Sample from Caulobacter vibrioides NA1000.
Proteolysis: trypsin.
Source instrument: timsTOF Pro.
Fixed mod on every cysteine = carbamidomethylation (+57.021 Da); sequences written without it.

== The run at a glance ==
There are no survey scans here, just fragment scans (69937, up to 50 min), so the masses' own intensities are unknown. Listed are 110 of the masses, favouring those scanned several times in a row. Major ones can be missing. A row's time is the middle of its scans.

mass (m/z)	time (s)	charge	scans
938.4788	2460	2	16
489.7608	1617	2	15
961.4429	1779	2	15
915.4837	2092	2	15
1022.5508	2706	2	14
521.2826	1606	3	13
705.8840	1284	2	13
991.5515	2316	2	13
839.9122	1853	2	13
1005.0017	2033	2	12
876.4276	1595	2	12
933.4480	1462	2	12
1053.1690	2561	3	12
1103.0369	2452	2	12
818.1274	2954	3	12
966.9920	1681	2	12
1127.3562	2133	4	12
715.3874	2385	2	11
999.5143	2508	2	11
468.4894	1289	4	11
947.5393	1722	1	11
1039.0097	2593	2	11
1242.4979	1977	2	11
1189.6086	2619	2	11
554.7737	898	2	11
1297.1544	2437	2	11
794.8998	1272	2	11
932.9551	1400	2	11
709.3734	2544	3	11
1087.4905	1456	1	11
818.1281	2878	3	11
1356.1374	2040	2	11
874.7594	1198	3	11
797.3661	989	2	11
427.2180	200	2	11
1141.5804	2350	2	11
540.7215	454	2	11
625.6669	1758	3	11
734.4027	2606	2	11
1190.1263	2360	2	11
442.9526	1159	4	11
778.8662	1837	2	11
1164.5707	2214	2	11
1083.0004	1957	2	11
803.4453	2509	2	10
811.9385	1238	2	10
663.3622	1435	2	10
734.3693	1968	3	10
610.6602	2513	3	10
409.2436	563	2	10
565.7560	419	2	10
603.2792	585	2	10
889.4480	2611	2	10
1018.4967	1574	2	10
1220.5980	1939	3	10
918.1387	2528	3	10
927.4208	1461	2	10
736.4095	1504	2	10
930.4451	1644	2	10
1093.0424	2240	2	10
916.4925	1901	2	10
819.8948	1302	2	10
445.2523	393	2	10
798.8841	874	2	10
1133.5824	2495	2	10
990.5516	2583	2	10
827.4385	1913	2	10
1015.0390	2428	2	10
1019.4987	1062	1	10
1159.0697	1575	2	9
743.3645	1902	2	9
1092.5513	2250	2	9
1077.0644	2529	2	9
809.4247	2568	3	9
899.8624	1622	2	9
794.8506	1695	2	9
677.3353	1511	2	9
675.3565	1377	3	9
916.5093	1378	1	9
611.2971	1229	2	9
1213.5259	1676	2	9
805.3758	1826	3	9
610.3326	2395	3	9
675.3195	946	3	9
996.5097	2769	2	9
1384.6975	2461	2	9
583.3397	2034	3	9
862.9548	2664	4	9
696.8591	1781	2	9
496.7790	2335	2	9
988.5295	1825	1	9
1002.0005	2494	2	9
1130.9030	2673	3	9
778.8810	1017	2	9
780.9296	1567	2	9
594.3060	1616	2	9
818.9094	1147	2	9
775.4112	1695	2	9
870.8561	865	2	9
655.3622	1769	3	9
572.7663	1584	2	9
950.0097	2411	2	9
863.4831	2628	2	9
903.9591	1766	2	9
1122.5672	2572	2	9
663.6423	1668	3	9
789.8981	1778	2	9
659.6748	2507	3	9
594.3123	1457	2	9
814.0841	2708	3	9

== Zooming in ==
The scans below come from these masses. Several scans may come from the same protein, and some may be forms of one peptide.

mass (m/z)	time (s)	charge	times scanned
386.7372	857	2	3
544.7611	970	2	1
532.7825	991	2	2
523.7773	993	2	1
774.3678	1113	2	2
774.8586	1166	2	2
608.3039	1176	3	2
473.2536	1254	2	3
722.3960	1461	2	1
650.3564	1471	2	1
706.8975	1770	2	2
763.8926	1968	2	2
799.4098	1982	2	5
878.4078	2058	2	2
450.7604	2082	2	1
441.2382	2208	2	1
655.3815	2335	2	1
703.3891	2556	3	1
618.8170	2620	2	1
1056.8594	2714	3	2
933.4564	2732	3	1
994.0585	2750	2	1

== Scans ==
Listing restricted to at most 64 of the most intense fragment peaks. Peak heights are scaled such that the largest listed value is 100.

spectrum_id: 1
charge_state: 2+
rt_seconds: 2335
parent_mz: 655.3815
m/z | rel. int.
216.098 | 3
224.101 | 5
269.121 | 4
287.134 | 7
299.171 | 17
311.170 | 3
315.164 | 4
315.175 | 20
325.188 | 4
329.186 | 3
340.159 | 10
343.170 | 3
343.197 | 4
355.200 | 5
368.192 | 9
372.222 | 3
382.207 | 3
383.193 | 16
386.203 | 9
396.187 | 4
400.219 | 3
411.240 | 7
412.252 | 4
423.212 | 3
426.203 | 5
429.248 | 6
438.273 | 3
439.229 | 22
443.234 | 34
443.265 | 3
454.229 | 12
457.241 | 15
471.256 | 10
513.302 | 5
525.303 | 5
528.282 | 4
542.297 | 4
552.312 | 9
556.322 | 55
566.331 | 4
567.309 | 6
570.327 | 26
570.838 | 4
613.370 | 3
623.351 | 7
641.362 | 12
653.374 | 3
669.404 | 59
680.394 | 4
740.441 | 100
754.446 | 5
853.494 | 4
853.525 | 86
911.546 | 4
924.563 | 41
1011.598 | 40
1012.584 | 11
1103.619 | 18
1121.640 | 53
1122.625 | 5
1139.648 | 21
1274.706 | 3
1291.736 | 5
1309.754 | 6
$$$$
Candidate peptides:
* AVQSALALLQGT[Dehydrated]R	85%
Source protein: non-specific protein-tyrosine kinase (CCNA_00163, A0A0H3C4L4)
Explained peaks: 216.098 internal QS, 287.134 internal QSA, 299.171 b3, 315.164 internal VQS, 315.175 y3, 343.197 internal SALA, 368.192 b4-18, 382.207 internal LQGT[Dehydrated], 386.203 b4, 400.219 internal QSAL, 429.248 a5, 439.229 b5-18, 443.234 y4, 457.241 b5, 552.312 b6-18, 556.322 y5, 570.327 b6, 613.370 a7, 623.351 b7-18, 641.362 b7, 669.404 y6, 740.441 y7, 754.446 b8, 853.525 y8, 924.563 y9, 1011.598 y10, 1121.640 y11-18, 1122.625 y11-17, 1139.648 y11, 1309.754 prec

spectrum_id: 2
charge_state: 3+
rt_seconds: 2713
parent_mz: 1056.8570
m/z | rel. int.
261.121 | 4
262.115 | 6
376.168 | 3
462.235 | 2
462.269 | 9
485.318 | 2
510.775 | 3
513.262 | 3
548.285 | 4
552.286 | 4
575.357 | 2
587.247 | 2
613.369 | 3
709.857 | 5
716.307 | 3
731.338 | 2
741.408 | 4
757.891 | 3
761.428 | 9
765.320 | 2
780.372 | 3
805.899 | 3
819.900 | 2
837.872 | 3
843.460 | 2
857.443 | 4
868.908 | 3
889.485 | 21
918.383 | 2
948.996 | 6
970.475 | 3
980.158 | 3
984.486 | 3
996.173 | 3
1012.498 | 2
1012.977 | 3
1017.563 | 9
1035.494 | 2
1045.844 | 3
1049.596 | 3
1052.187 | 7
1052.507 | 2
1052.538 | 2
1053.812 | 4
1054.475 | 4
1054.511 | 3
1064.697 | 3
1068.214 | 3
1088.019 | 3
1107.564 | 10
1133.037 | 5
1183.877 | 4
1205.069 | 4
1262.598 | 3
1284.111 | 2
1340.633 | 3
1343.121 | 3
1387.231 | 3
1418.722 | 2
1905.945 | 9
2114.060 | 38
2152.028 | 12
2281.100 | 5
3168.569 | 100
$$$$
Candidate peptides:
* ELKLEQDPYFNPYLSNAEGAGAWLSTVR	90%
Source protein: non-specific protein-tyrosine kinase (CCNA_00163, A0A0H3C4L4)
Explained peaks: 462.269 y4, 575.357 y5, 709.857 y14^2, 741.408 b6, 757.891 y15-17^2, 761.428 y6, 889.485 y8, 1017.563 y10, 1343.121 y24^2, 1418.722 y14, 1905.945 y18, 2152.028 b18, 3168.569 prec

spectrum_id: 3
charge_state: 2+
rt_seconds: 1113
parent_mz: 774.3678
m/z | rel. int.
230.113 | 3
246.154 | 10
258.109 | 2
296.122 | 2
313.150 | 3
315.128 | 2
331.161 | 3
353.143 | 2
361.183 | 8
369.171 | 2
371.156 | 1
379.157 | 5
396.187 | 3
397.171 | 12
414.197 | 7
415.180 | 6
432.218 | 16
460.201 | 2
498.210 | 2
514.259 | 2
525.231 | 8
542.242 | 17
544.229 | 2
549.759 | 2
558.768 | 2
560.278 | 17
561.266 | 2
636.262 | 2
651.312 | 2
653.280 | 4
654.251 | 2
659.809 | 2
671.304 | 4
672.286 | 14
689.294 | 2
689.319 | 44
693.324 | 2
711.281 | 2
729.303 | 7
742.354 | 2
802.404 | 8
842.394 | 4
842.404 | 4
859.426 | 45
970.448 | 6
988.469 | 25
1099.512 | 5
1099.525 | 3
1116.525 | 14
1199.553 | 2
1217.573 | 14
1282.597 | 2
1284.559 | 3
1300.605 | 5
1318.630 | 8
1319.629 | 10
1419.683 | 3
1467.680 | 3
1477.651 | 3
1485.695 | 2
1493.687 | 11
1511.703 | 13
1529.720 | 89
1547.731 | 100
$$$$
Candidate peptides:
* QTTTQEGIEQADAR	99%
Source protein: non-specific protein-tyrosine kinase (CCNA_00163, A0A0H3C4L4)
Explained peaks: 230.113 b2, 246.154 y2, 258.109 internal QE, 313.150 b3-18, 315.128 internal QEG, 331.161 b3, 361.183 y3, 414.197 b4-18, 415.180 b4-17, 432.218 y4, 460.201 internal TTQE, 549.759 y10-18^2, 558.768 y10^2, 560.278 b5, 651.312 y12-17^2, 659.809 y12^2, 671.304 b6-18, 672.286 b6-17, 689.319 b6, 729.303 b7-17, 802.404 y7, 842.394 b8-17, 842.404 y8-17, 859.426 b8, 970.448 b9-18, 988.469 b9, 1099.512 y10-17, 1116.525 b10, 1199.553 y11-18, 1217.573 y11, 1284.559 b12-18, 1300.605 y12-18, 1318.630 y12, 1319.629 y12+i, 1419.683 y13, 1547.731 prec

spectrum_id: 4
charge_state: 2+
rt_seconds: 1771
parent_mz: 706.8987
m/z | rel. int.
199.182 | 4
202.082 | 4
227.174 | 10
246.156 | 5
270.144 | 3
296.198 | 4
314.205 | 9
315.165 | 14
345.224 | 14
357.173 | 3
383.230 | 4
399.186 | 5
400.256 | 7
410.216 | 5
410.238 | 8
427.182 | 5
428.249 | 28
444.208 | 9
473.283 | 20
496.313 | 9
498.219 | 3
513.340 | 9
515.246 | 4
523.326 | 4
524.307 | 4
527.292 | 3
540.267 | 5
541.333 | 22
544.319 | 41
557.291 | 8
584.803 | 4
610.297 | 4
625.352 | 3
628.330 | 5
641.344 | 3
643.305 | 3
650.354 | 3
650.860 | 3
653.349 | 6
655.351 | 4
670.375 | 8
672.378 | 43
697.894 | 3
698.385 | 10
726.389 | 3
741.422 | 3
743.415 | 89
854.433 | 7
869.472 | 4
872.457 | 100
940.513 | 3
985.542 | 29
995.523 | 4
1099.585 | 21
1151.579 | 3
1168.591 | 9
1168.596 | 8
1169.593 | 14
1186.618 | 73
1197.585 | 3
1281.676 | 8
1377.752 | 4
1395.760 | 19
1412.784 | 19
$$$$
Candidate peptides:
* IISNLEAQAQVAR	99%
Source protein: non-specific protein-tyrosine kinase (CCNA_00163, A0A0H3C4L4)
Explained peaks: 199.182 a2, 202.082 internal SN, 227.174 b2, 246.156 y2, 296.198 b3-18, 314.205 b3, 315.165 internal ISN, 345.224 y3, 400.256 a4, 410.238 b4-18, 428.249 b4, 444.208 internal SNLE, 473.283 y4, 513.340 a5, 523.326 b5-18, 524.307 b5-17, 527.292 y5-17, 541.333 b5, 544.319 y5, 584.803 y11-18^2, 641.344 y12-18^2, 650.354 y12^2, 650.860 y12^2+i, 653.349 b6-17, 655.351 y6-17, 670.375 b6, 672.378 y6, 697.894 prec-18^2, 698.385 prec-17^2, 726.389 y7-17, 743.415 y7, 869.472 b8, 872.457 y8, 940.513 b9, 985.542 y9, 1099.585 y10, 1168.596 y11-18, 1169.593 y11-17, 1186.618 y11, 1412.784 prec

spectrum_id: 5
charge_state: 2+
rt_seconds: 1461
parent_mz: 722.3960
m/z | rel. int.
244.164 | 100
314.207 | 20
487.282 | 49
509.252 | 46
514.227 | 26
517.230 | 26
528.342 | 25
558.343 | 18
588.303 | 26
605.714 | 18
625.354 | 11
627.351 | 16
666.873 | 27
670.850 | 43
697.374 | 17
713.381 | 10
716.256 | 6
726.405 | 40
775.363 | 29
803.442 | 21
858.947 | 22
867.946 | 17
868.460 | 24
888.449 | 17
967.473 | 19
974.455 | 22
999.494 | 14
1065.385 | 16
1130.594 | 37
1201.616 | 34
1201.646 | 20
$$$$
Candidate peptides:
* LISIEYTHKDPK	60%
Source protein: non-specific protein-tyrosine kinase (CCNA_00163, A0A0H3C4L4), if the peptide is right
Explained peaks: 244.164 y2, 314.207 b3, 487.282 y4, 509.252 y8^2, 713.381 prec-18^2, 888.449 y7, 999.494 y8-18, 1130.594 y9

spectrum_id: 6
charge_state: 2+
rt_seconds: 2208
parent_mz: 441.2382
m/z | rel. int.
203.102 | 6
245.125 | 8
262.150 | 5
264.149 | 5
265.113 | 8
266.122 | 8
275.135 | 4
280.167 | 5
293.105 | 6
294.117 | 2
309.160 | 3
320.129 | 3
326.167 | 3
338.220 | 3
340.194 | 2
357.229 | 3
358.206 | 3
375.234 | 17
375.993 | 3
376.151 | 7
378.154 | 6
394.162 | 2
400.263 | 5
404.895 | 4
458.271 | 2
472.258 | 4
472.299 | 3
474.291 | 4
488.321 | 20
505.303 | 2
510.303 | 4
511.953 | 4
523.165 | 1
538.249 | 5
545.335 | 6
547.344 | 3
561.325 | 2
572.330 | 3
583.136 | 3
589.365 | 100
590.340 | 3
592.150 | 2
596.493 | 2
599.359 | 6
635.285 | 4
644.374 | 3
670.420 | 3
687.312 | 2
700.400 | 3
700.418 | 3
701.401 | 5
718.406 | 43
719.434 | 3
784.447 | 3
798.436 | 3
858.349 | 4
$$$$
Candidate peptides:
* YETLLSR	99%
Source protein: non-specific protein-tyrosine kinase (CCNA_00163, A0A0H3C4L4)
Explained peaks: 245.125 y2-17, 262.150 y2, 357.229 y3-18, 358.206 y3-17, 375.234 y3, 376.151 b3-18, 394.162 b3, 488.321 y4, 589.365 y5, 700.400 y6-18, 718.406 y6

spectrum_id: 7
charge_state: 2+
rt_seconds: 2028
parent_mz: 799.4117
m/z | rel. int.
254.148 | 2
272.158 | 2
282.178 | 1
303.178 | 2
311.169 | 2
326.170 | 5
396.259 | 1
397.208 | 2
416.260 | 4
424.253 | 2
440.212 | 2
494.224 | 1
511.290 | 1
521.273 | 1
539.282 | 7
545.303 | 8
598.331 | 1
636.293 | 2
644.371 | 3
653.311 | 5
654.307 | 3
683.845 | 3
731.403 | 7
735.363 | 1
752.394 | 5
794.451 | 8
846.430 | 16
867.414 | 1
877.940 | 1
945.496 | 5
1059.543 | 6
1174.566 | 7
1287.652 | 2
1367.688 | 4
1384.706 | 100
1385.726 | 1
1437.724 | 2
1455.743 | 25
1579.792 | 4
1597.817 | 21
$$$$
Candidate peptides:
* AAAPLDNVDSVELQR	99%
Source protein: non-specific protein-tyrosine kinase (CCNA_00163, A0A0H3C4L4)
Explained peaks: 282.178 internal APL, 303.178 y2, 311.169 b4, 326.170 internal PLD, 396.259 a5, 397.208 internal APLD, 416.260 y3, 424.253 b5, 440.212 internal PLDN, 511.290 a6, 521.273 b6-18, 539.282 b6, 545.303 y4, 636.293 b7-17, 644.371 y5, 654.307 internal PLDNVD, 683.845 y12-18^2, 731.403 y6, 735.363 b8-17, 752.394 b8, 846.430 y7, 867.414 b9, 945.496 y8, 1059.543 y9, 1174.566 y10, 1287.652 y11, 1367.688 y12-17, 1384.706 y12, 1437.724 y13-18, 1455.743 y13, 1597.817 prec

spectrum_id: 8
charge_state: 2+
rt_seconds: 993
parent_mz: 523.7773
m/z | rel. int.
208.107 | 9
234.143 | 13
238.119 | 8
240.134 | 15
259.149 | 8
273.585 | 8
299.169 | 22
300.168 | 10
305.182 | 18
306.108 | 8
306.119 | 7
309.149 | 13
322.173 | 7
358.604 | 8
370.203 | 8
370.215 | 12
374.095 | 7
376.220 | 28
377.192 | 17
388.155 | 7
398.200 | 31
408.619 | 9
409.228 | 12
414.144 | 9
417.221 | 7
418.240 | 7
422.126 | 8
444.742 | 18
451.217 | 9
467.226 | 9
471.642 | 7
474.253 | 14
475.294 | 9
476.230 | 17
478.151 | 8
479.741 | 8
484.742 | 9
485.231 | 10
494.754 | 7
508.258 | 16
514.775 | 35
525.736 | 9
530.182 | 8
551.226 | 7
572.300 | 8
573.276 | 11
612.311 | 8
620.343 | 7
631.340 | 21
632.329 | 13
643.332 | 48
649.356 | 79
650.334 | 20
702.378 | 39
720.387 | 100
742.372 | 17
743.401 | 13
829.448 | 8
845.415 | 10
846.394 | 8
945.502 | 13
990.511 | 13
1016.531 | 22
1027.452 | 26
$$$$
Candidate peptides:
* TGS[Dehydrated]VASSVAASK	70%
* T[Dehydrated]GSVASSVAASK	15%
Source protein: non-specific protein-tyrosine kinase (CCNA_00163, A0A0H3C4L4)
Explained peaks, taking the likeliest candidate: 234.143 y2, 240.134 internal S[Dehydrated]VA, 305.182 y3, 376.220 y4, 398.200 b5, 444.742 y10^2, 467.226 b6-18, 475.294 y5, 485.231 b6, 514.775 prec-18^2, 631.340 y7-18, 632.329 y7-17, 649.356 y7, 702.378 y8-18, 720.387 y8, 742.372 b9, 945.502 y11

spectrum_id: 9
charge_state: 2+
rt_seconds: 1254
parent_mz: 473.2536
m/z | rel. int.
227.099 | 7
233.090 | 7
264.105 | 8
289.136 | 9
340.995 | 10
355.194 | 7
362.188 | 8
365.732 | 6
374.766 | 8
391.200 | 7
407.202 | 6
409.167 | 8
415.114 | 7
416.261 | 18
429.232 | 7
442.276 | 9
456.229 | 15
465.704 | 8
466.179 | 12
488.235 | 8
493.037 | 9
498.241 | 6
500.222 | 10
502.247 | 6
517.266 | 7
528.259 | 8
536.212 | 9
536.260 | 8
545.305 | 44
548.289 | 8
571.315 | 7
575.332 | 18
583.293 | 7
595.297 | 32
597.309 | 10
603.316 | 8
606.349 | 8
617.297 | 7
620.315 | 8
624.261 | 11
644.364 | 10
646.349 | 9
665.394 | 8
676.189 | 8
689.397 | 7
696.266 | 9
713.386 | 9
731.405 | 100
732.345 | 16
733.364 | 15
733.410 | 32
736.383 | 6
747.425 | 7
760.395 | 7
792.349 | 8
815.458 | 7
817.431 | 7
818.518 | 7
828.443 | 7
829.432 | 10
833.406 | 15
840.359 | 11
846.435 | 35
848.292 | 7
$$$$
Compared with scan 7, the neutral mass is about 652.32 Da lighter. Shared peaks include scan 7's y3, y4, y5, y6 and y7.
Candidate peptides:
* VDSVELQR	99%
Source protein: non-specific protein-tyrosine kinase (CCNA_00163, A0A0H3C4L4)
Explained peaks: 416.261 y3, 429.232 internal SVEL, 545.305 y4, 644.364 y5, 713.386 y6-18, 731.405 y6, 846.435 y7

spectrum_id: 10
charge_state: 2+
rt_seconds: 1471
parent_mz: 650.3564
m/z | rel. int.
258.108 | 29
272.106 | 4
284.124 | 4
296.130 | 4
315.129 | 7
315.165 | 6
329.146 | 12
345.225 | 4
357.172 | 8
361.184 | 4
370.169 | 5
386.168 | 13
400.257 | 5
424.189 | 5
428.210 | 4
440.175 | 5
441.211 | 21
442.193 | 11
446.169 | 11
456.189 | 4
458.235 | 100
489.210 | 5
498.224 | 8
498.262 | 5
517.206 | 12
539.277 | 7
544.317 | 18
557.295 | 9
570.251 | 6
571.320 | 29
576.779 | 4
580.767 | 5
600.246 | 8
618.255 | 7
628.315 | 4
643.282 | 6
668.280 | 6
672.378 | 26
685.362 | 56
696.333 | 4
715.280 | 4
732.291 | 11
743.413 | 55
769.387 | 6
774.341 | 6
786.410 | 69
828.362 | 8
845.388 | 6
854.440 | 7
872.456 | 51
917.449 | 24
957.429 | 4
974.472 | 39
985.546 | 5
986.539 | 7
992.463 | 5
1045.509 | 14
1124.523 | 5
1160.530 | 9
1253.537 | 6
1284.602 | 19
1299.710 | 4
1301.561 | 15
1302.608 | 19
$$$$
Compared with scan 4, the neutral mass is about 113.08 Da lighter. Shared peaks include scan 4's y3, y5, y6, y7, y8 and y9. Shifted by that mass: scan 4's b4 to 315.165 (b3 here), b6 to 557.295 (b5 here).
Candidate peptides:
* ISNLEAQAQVAR	99%
Source protein: non-specific protein-tyrosine kinase (CCNA_00163, A0A0H3C4L4)
Explained peaks: 315.165 b3, 329.146 internal EAQ, 345.225 y3, 539.277 b5-18, 544.317 y5, 557.295 b5, 672.378 y6, 743.413 y7, 854.440 y8-18, 872.456 y8, 985.546 y9

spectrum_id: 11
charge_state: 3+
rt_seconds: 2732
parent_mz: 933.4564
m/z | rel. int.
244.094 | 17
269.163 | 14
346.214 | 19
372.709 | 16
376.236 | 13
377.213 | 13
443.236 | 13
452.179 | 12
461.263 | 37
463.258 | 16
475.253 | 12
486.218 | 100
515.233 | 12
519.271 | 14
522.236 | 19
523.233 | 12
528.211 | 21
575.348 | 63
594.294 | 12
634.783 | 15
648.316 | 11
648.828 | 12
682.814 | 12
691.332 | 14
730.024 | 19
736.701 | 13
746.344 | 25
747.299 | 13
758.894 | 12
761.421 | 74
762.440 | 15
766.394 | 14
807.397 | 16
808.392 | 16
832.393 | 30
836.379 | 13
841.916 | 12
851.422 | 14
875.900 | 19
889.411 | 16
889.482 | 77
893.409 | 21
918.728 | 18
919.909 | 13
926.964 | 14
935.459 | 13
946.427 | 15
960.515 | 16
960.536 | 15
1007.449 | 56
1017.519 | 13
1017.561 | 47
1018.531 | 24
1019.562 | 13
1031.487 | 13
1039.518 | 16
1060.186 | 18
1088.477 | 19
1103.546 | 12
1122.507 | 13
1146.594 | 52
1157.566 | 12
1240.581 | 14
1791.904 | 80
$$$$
Compared with scan 2, this peptide measures about 370.20 Da lighter. The peaks in common include that scan's y5, y6, y8 and y10.
Candidate peptides:
* LEQDPYFNPYLSNAEGAGAWLSTVR	90%
Source protein: non-specific protein-tyrosine kinase (CCNA_00163, A0A0H3C4L4)
Explained peaks: 244.094 internal QD, 372.709 y6-17^2, 486.218 b4, 522.236 internal PYFN, 575.348 y5, 746.344 b6, 761.421 y6, 766.394 y15^2, 889.482 y8, 893.409 b7, 960.536 y9, 1007.449 b8, 1017.561 y10, 1146.594 y11, 1791.904 y17

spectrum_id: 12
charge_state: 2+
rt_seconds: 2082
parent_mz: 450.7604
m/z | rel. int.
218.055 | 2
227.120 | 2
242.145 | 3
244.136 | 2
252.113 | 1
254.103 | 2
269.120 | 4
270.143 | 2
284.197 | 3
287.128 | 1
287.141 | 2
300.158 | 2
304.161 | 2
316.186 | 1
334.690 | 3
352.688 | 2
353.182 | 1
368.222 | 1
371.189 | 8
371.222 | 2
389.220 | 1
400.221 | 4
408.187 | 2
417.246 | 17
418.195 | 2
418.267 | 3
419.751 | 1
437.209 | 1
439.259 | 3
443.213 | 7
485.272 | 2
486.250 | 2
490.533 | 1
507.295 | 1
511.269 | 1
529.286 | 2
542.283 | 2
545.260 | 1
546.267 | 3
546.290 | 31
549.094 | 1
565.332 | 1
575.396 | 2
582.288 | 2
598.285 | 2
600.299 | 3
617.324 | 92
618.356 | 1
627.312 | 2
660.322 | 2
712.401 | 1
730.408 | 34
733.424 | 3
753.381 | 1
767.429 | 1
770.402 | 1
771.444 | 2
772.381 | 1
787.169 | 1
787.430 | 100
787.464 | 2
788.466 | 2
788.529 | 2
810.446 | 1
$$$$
Candidate peptides:
* IGLAELER	99%
Source protein: non-specific protein-tyrosine kinase (CCNA_00163, A0A0H3C4L4)
Explained peaks: 284.197 b3, 300.158 y5-18^2, 304.161 y2, 371.189 internal GLAE, 400.221 y3-17, 417.246 y3, 443.213 internal AELE, 546.290 y4, 600.299 y5-17, 617.324 y5, 712.401 y6-18, 730.408 y6, 770.402 y7-17, 787.430 y7

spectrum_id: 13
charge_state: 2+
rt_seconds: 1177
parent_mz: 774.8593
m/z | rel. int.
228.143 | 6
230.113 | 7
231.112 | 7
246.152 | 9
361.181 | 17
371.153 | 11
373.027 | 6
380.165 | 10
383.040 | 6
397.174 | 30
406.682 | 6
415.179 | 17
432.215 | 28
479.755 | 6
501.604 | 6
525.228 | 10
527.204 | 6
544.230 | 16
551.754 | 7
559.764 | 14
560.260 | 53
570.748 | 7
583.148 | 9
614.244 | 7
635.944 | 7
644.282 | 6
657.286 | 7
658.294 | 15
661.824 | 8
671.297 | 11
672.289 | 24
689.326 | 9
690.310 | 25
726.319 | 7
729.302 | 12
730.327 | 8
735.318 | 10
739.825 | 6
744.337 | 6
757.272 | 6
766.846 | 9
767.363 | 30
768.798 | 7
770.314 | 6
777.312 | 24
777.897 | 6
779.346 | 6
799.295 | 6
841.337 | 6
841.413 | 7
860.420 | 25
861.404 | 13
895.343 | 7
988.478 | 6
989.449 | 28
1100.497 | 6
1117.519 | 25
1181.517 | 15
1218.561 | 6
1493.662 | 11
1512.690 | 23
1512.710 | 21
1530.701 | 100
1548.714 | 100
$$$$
Compared with scan 3, the neutral mass is about 0.98 Da heavier. The peaks in common include scan 3's b2, y2 and y3. Shifted by that mass: scan 3's b10 to 1117.519, y11 to 1218.561.
Candidate peptides:
* QTTTQEGIEQ[Deamidated]ADAR	95%
Source protein: non-specific protein-tyrosine kinase (CCNA_00163, A0A0H3C4L4)
Explained peaks: 230.113 b2, 246.152 y2, 361.181 y3, 415.179 b4-17, 432.215 b4, 544.230 y5-17, 560.260 b5, 671.297 b6-18, 672.289 b6-17, 690.310 y6, 729.302 b7-17, 841.413 b8-18, 860.420 y8, 989.449 y9, 1100.497 y10-17, 1117.519 b10, 1218.561 y11, 1548.714 prec

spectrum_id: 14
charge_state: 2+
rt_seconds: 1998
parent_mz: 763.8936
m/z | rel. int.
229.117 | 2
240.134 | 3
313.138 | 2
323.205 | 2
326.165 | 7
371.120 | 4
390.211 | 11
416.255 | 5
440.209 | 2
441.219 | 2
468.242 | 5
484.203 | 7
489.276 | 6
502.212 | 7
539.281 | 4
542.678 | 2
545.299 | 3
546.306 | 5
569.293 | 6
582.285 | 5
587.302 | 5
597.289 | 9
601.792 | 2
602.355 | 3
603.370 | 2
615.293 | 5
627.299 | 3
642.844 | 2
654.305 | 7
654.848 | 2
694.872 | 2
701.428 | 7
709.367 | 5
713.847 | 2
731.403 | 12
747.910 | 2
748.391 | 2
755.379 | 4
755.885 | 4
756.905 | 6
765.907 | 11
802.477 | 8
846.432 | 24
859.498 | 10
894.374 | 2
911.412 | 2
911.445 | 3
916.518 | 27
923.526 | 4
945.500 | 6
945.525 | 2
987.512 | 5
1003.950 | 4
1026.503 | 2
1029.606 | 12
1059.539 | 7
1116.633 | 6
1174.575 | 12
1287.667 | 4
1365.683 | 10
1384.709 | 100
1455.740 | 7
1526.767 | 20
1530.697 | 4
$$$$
Relative to scan 7, this peptide measures about 71.04 Da lighter. Shared peaks include that scan's y6, y7, y8, y9, y10, y11, y12 and y13. Moved by the same mass: scan 7's b4 to 240.134 (b3 here), b6 to 468.242 (b5 here).
Candidate peptides:
* AAPLDNVDSVELQR	99%
Source protein: non-specific protein-tyrosine kinase (CCNA_00163, A0A0H3C4L4)
Explained peaks: 229.117 internal LD, 240.134 b3, 416.255 y3, 468.242 b5, 539.281 internal PLDNV, 545.299 y4, 582.285 b6, 654.305 internal PLDNVD, 731.403 y6, 755.379 prec-17^2, 755.885 prec-17^2+i, 846.432 y7, 945.500 y8, 1059.539 y9, 1174.575 y10, 1287.667 y11, 1384.709 y12, 1455.740 y13, 1526.767 prec

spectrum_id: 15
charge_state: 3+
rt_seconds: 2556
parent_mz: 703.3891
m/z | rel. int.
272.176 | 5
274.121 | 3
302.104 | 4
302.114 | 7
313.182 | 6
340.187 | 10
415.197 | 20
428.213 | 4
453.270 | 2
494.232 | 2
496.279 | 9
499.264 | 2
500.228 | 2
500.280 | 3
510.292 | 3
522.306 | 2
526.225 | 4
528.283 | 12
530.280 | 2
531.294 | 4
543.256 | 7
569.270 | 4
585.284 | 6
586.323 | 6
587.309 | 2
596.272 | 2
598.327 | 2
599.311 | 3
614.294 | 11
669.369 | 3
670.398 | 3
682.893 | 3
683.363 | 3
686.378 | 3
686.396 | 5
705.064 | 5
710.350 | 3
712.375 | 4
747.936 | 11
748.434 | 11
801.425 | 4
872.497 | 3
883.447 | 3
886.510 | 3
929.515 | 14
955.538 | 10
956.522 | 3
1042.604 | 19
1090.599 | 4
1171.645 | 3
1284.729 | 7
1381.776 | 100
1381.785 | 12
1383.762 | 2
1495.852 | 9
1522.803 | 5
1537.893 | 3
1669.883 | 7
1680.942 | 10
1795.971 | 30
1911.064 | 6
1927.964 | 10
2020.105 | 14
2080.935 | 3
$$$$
Candidate peptides:
* AQIDWIPLEIGSVRPTQGK	99%
Source protein: NADPH-dependent FMN reductase ArsH (CCNA_01574, A0A0H3C6Z4)
Explained peaks: 274.121 internal DW-28, 302.114 internal DW, 313.182 b3, 340.187 internal PLE, 415.197 internal IDW, 428.213 b4, 453.270 internal IPLE, 510.292 internal PLEIG, 528.283 internal IDWI, 543.256 internal QIDW, 586.323 y11^2, 614.294 b5, 669.369 y6-17, 686.396 y6, 710.350 b6-17, 747.936 y14^2, 748.434 y14^2+i, 872.497 y8, 929.515 y9, 1042.604 y10, 1171.645 y11, 1284.729 y12, 1381.776 y13, 1680.942 y15, 1795.971 y16, 2020.105 y18-17

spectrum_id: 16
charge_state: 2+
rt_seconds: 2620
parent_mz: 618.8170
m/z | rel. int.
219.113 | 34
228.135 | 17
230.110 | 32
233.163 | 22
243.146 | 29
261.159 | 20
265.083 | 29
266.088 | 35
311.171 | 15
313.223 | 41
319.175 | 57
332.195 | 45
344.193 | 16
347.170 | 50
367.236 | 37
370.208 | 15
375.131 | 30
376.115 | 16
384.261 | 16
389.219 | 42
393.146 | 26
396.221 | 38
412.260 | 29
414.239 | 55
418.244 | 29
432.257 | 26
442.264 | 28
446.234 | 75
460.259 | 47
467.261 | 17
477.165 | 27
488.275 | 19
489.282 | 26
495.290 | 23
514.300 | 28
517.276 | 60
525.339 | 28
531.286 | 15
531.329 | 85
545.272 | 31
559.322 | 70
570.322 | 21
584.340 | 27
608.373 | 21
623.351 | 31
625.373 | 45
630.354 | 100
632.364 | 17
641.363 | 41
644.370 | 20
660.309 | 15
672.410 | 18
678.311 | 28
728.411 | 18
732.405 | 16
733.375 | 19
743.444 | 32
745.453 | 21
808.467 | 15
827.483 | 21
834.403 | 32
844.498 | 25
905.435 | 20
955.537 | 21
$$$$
Candidate peptides:
* AFIAGVALTQMD	99%
Source protein: non-specific protein-tyrosine kinase (CCNA_00163, A0A0H3C4L4)
Explained peaks: 219.113 b2, 228.135 internal AGV, 265.083 y2, 332.195 b3, 375.131 y3-18, 376.115 y3-17, 389.219 internal FIAG, 393.146 y3, 432.257 a5, 460.259 b5, 477.165 y4-17, 531.329 a6, 559.322 b6, 630.354 b7, 660.309 y6-18, 678.311 y6, 743.444 b8, 834.403 y8, 844.498 b9, 905.435 y9, 955.537 b10-17

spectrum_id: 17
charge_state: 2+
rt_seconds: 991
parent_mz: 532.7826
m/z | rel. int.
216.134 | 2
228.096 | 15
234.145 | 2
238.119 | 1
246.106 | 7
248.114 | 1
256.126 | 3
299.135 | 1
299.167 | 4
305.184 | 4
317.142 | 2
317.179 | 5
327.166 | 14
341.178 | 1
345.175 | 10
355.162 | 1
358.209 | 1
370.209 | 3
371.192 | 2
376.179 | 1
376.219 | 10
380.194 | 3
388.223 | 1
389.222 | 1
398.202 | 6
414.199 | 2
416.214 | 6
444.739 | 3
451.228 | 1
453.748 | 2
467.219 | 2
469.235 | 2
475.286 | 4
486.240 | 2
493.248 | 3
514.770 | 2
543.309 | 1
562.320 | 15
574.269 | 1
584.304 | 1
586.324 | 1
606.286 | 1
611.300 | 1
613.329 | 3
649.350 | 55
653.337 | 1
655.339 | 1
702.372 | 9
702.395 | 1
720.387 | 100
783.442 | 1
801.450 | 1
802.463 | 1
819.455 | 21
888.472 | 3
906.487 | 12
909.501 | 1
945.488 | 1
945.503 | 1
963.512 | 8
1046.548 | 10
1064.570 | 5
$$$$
Candidate peptides:
* TGSVASSVAASK	99%
Source protein: non-specific protein-tyrosine kinase (CCNA_00163, A0A0H3C4L4)
Explained peaks: 216.134 y2-18, 228.096 b3-18, 234.145 y2, 246.106 b3, 305.184 y3, 317.179 a4, 327.166 b4-18, 345.175 b4, 358.209 y4-18, 376.219 y4, 398.202 b5-18, 416.214 b5, 444.739 y10-18^2, 453.748 y10^2, 475.286 y5, 562.320 y6, 649.350 y7, 702.372 y8-18, 720.387 y8, 801.450 y9-18, 819.455 y9, 888.472 y10-18, 906.487 y10, 945.503 y11-18, 963.512 y11

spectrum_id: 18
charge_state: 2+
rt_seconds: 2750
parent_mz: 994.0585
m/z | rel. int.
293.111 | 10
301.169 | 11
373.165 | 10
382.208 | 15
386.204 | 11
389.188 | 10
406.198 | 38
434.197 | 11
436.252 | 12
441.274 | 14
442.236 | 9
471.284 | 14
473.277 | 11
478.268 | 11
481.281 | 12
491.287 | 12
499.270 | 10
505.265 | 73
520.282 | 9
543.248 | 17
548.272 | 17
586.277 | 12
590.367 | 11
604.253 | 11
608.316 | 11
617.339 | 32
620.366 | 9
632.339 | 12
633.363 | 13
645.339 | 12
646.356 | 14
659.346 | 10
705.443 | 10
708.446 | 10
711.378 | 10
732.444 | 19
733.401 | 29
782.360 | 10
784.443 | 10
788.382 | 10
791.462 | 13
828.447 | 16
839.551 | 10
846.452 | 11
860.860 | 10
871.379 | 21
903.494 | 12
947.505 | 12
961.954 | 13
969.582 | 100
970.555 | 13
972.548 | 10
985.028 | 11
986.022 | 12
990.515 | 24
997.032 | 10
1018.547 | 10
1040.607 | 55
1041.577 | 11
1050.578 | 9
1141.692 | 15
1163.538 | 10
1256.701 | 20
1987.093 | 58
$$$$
Candidate peptides:
* YEIVLLDTAPLLAIADTR	90%
Source protein: non-specific protein-tyrosine kinase (CCNA_00163, A0A0H3C4L4)
Explained peaks: 293.111 b2, 406.198 b3, 505.265 b4, 646.356 y6, 791.462 y15^2, 828.447 b7-18, 846.452 b7, 947.505 b8, 969.582 y9, 1018.547 b9, 1040.607 y10, 1256.701 y12

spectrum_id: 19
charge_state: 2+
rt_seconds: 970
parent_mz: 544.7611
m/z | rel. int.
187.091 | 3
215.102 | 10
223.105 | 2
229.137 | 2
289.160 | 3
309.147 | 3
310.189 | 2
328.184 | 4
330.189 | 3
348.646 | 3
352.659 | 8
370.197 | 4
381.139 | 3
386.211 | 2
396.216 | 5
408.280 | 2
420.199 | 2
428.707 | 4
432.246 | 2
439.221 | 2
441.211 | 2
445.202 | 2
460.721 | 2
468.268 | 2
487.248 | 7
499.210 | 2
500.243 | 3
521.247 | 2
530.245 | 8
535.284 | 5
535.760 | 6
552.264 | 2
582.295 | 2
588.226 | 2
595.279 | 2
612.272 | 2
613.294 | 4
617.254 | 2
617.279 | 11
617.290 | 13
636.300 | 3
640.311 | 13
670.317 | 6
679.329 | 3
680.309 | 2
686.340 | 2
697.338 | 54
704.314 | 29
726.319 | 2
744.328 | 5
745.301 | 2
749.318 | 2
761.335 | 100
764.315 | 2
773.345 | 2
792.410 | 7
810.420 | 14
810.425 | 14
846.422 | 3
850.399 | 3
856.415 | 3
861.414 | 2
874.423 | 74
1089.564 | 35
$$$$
Candidate peptides:
* DVLGSSAM[Oxidation]HR	99%
Source protein: non-specific protein-tyrosine kinase (CCNA_00163, A0A0H3C4L4)
Explained peaks: 215.102 b2, 309.147 y5^2, 328.184 b3, 352.659 y6^2, 428.707 y8-18^2, 487.248 y9^2, 530.245 y4, 535.760 prec-18^2, 617.279 y5, 640.311 y6-64, 697.338 y7-64, 704.314 y6, 761.335 y7, 810.420 y8-64, 850.399 b9-64, 856.415 y8-18, 874.423 y8

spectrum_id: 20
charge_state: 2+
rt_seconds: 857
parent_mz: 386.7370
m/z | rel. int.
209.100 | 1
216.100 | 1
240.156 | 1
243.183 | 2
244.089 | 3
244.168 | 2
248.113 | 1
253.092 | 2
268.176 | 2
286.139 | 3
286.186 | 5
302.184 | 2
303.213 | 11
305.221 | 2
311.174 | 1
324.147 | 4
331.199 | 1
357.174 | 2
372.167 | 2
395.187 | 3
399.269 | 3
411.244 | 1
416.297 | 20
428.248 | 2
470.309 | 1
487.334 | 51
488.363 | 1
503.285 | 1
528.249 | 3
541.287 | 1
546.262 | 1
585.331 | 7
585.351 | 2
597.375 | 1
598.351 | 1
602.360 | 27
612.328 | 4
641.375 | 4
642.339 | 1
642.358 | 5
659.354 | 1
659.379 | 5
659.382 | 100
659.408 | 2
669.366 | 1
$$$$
Candidate peptides:
* IGDAIKR	99%
Source protein: CsbD family protein (CA606_10815, A0A2S1B7J8)
Explained peaks: 244.168 y4^2, 286.139 b3, 286.186 y2-17, 303.213 y2, 357.174 b4, 399.269 y3-17, 416.297 y3, 428.248 internal DAIK, 470.309 y4-17, 487.334 y4, 585.331 y5-17, 598.351 b6, 602.360 y5, 641.375 y6-18, 642.358 y6-17, 659.382 y6

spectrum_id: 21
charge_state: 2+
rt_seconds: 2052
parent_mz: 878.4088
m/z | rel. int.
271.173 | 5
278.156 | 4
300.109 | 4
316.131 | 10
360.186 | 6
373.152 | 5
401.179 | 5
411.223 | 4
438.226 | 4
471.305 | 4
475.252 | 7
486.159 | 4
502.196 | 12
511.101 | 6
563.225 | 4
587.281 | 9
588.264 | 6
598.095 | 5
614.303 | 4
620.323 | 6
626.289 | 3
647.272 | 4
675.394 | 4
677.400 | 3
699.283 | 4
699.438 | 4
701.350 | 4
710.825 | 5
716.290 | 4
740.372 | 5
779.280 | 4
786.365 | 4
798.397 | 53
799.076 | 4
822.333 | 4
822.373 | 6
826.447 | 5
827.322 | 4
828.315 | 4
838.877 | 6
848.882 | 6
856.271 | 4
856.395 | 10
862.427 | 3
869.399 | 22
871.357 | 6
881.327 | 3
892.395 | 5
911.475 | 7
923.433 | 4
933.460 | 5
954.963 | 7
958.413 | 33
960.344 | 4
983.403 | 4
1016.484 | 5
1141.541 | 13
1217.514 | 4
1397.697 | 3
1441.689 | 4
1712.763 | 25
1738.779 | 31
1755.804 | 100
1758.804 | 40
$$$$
Candidate peptides:
* WEGELDDIPPEGEAAK	50%
* WEGELDDLPPEGEAAK	50%
Source protein: C4-dicarboxylate transport protein (CCNA_00264, A0A0H3C369)
Explained peaks, taking the likeliest candidate: 316.131 b2, 373.152 b3, 475.252 y5, 502.196 b4, 701.350 y7, 798.397 y8, 827.322 b7-18, 869.399 prec-18^2, 911.475 y9, 958.413 b8, 1141.541 y11, 1755.804 prec

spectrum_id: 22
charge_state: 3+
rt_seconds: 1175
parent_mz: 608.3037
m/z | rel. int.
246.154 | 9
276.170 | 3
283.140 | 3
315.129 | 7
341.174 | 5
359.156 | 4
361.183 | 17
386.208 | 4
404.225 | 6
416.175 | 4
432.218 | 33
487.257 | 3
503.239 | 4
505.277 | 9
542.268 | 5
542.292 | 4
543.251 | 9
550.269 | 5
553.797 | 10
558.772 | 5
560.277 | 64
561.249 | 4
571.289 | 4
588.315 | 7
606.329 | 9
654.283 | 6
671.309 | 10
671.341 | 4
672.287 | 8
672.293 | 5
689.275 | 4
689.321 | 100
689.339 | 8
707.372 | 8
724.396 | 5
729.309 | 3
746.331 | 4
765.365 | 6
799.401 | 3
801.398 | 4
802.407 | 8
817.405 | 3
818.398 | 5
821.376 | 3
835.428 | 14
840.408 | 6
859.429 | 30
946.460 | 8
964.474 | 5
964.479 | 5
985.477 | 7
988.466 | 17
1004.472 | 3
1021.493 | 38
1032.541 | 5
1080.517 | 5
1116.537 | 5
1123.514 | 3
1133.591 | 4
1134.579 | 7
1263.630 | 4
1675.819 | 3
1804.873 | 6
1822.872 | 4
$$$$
Against scan 3, the neutral mass is about 275.17 Da heavier. Shared peaks include that scan's y2, y3, y4, y7 and y10^2. Moved by the same mass: scan 3's b2 to 505.277 (b4 here), b3 to 606.329 (b5 here), b5 to 835.428 (b7 here), b6 to 964.474 (b8 here), b8 to 1134.579 (b10 here).
Candidate peptides:
* FKQTTTQEGIEQADAR	99%
Source protein: non-specific protein-tyrosine kinase (CCNA_00163, A0A0H3C4L4)
Explained peaks: 246.154 y2, 276.170 b2, 315.129 internal QEG, 359.156 internal TQE, 361.183 y3, 404.225 b3, 416.175 internal TQEG, 432.218 y4, 505.277 b4, 542.268 y5-18, 543.251 y5-17, 558.772 y10^2, 560.277 y5, 588.315 b5-18, 606.329 b5, 671.309 y6-18, 672.293 y6-17, 689.321 y6, 707.372 b6, 765.365 y14-18^2, 802.407 y7, 818.398 b7-17, 835.428 b7, 859.429 y8, 946.460 b8-18, 964.474 b8, 988.466 y9, 1004.472 b9-17, 1021.493 b9, 1116.537 y10, 1134.579 b10, 1263.630 b11, 1675.819 y15

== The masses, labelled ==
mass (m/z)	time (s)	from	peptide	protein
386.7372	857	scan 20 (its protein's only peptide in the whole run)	IGDAIKR	CsbD family protein (A0A2S1B7J8) (rests on one peptide)
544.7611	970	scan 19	DVLGSSAM[Oxidation]HR	non-specific protein-tyrosine kinase (A0A0H3C4L4)
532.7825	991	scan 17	TGSVASSVAASK	non-specific protein-tyrosine kinase (A0A0H3C4L4)
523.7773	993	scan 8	TGS[Dehydrated]VASSVAASK (site uncertain)	non-specific protein-tyrosine kinase (A0A0H3C4L4)
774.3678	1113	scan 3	QTTTQEGIEQADAR	non-specific protein-tyrosine kinase (A0A0H3C4L4)
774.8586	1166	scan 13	QTTTQEGIEQ[Deamidated]ADAR	non-specific protein-tyrosine kinase (A0A0H3C4L4)
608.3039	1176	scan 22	FKQTTTQEGIEQADAR	non-specific protein-tyrosine kinase (A0A0H3C4L4)
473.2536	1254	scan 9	VDSVELQR	non-specific protein-tyrosine kinase (A0A0H3C4L4)
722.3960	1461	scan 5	LISIEYTHKDPK (uncertain)	non-specific protein-tyrosine kinase (A0A0H3C4L4), if the peptide is right
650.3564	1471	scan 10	ISNLEAQAQVAR	non-specific protein-tyrosine kinase (A0A0H3C4L4)
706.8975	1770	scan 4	IISNLEAQAQVAR	non-specific protein-tyrosine kinase (A0A0H3C4L4)
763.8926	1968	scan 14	AAPLDNVDSVELQR	non-specific protein-tyrosine kinase (A0A0H3C4L4)
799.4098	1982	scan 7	AAAPLDNVDSVELQR	non-specific protein-tyrosine kinase (A0A0H3C4L4)
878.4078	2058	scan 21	WEGELDDIPPEGEAAK (I or L uncertain)	C4-dicarboxylate transport protein (A0A0H3C369)
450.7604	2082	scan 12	IGLAELER	non-specific protein-tyrosine kinase (A0A0H3C4L4)
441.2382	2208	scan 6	YETLLSR	non-specific protein-tyrosine kinase (A0A0H3C4L4)
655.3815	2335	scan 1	AVQSALALLQGT[Dehydrated]R	non-specific protein-tyrosine kinase (A0A0H3C4L4)
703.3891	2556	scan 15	AQIDWIPLEIGSVRPTQGK	NADPH-dependent FMN reductase ArsH (A0A0H3C6Z4)
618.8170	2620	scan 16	AFIAGVALTQMD	non-specific protein-tyrosine kinase (A0A0H3C4L4)
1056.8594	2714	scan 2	ELKLEQDPYFNPYLSNAEGAGAWLSTVR	non-specific protein-tyrosine kinase (A0A0H3C4L4)
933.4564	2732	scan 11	LEQDPYFNPYLSNAEGAGAWLSTVR	non-specific protein-tyrosine kinase (A0A0H3C4L4)
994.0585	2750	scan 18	YEIVLLDTAPLLAIADTR	non-specific protein-tyrosine kinase (A0A0H3C4L4)

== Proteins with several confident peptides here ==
- Scans 1, 2, 3, 4, 6, 7, 8, 9, 10, 11, 12, 13, 14, 16, 17, 18, 19 and 22: 16 peptides of non-specific protein-tyrosine kinase (CCNA_00163, A0A0H3C4L4). These scans cover residues 110-137, 139-153, 354-366, 369-380, 391-398, 407-429, 633-642, 651-668 and 690-714 of its 739 residues. Scan 5 may belong here too.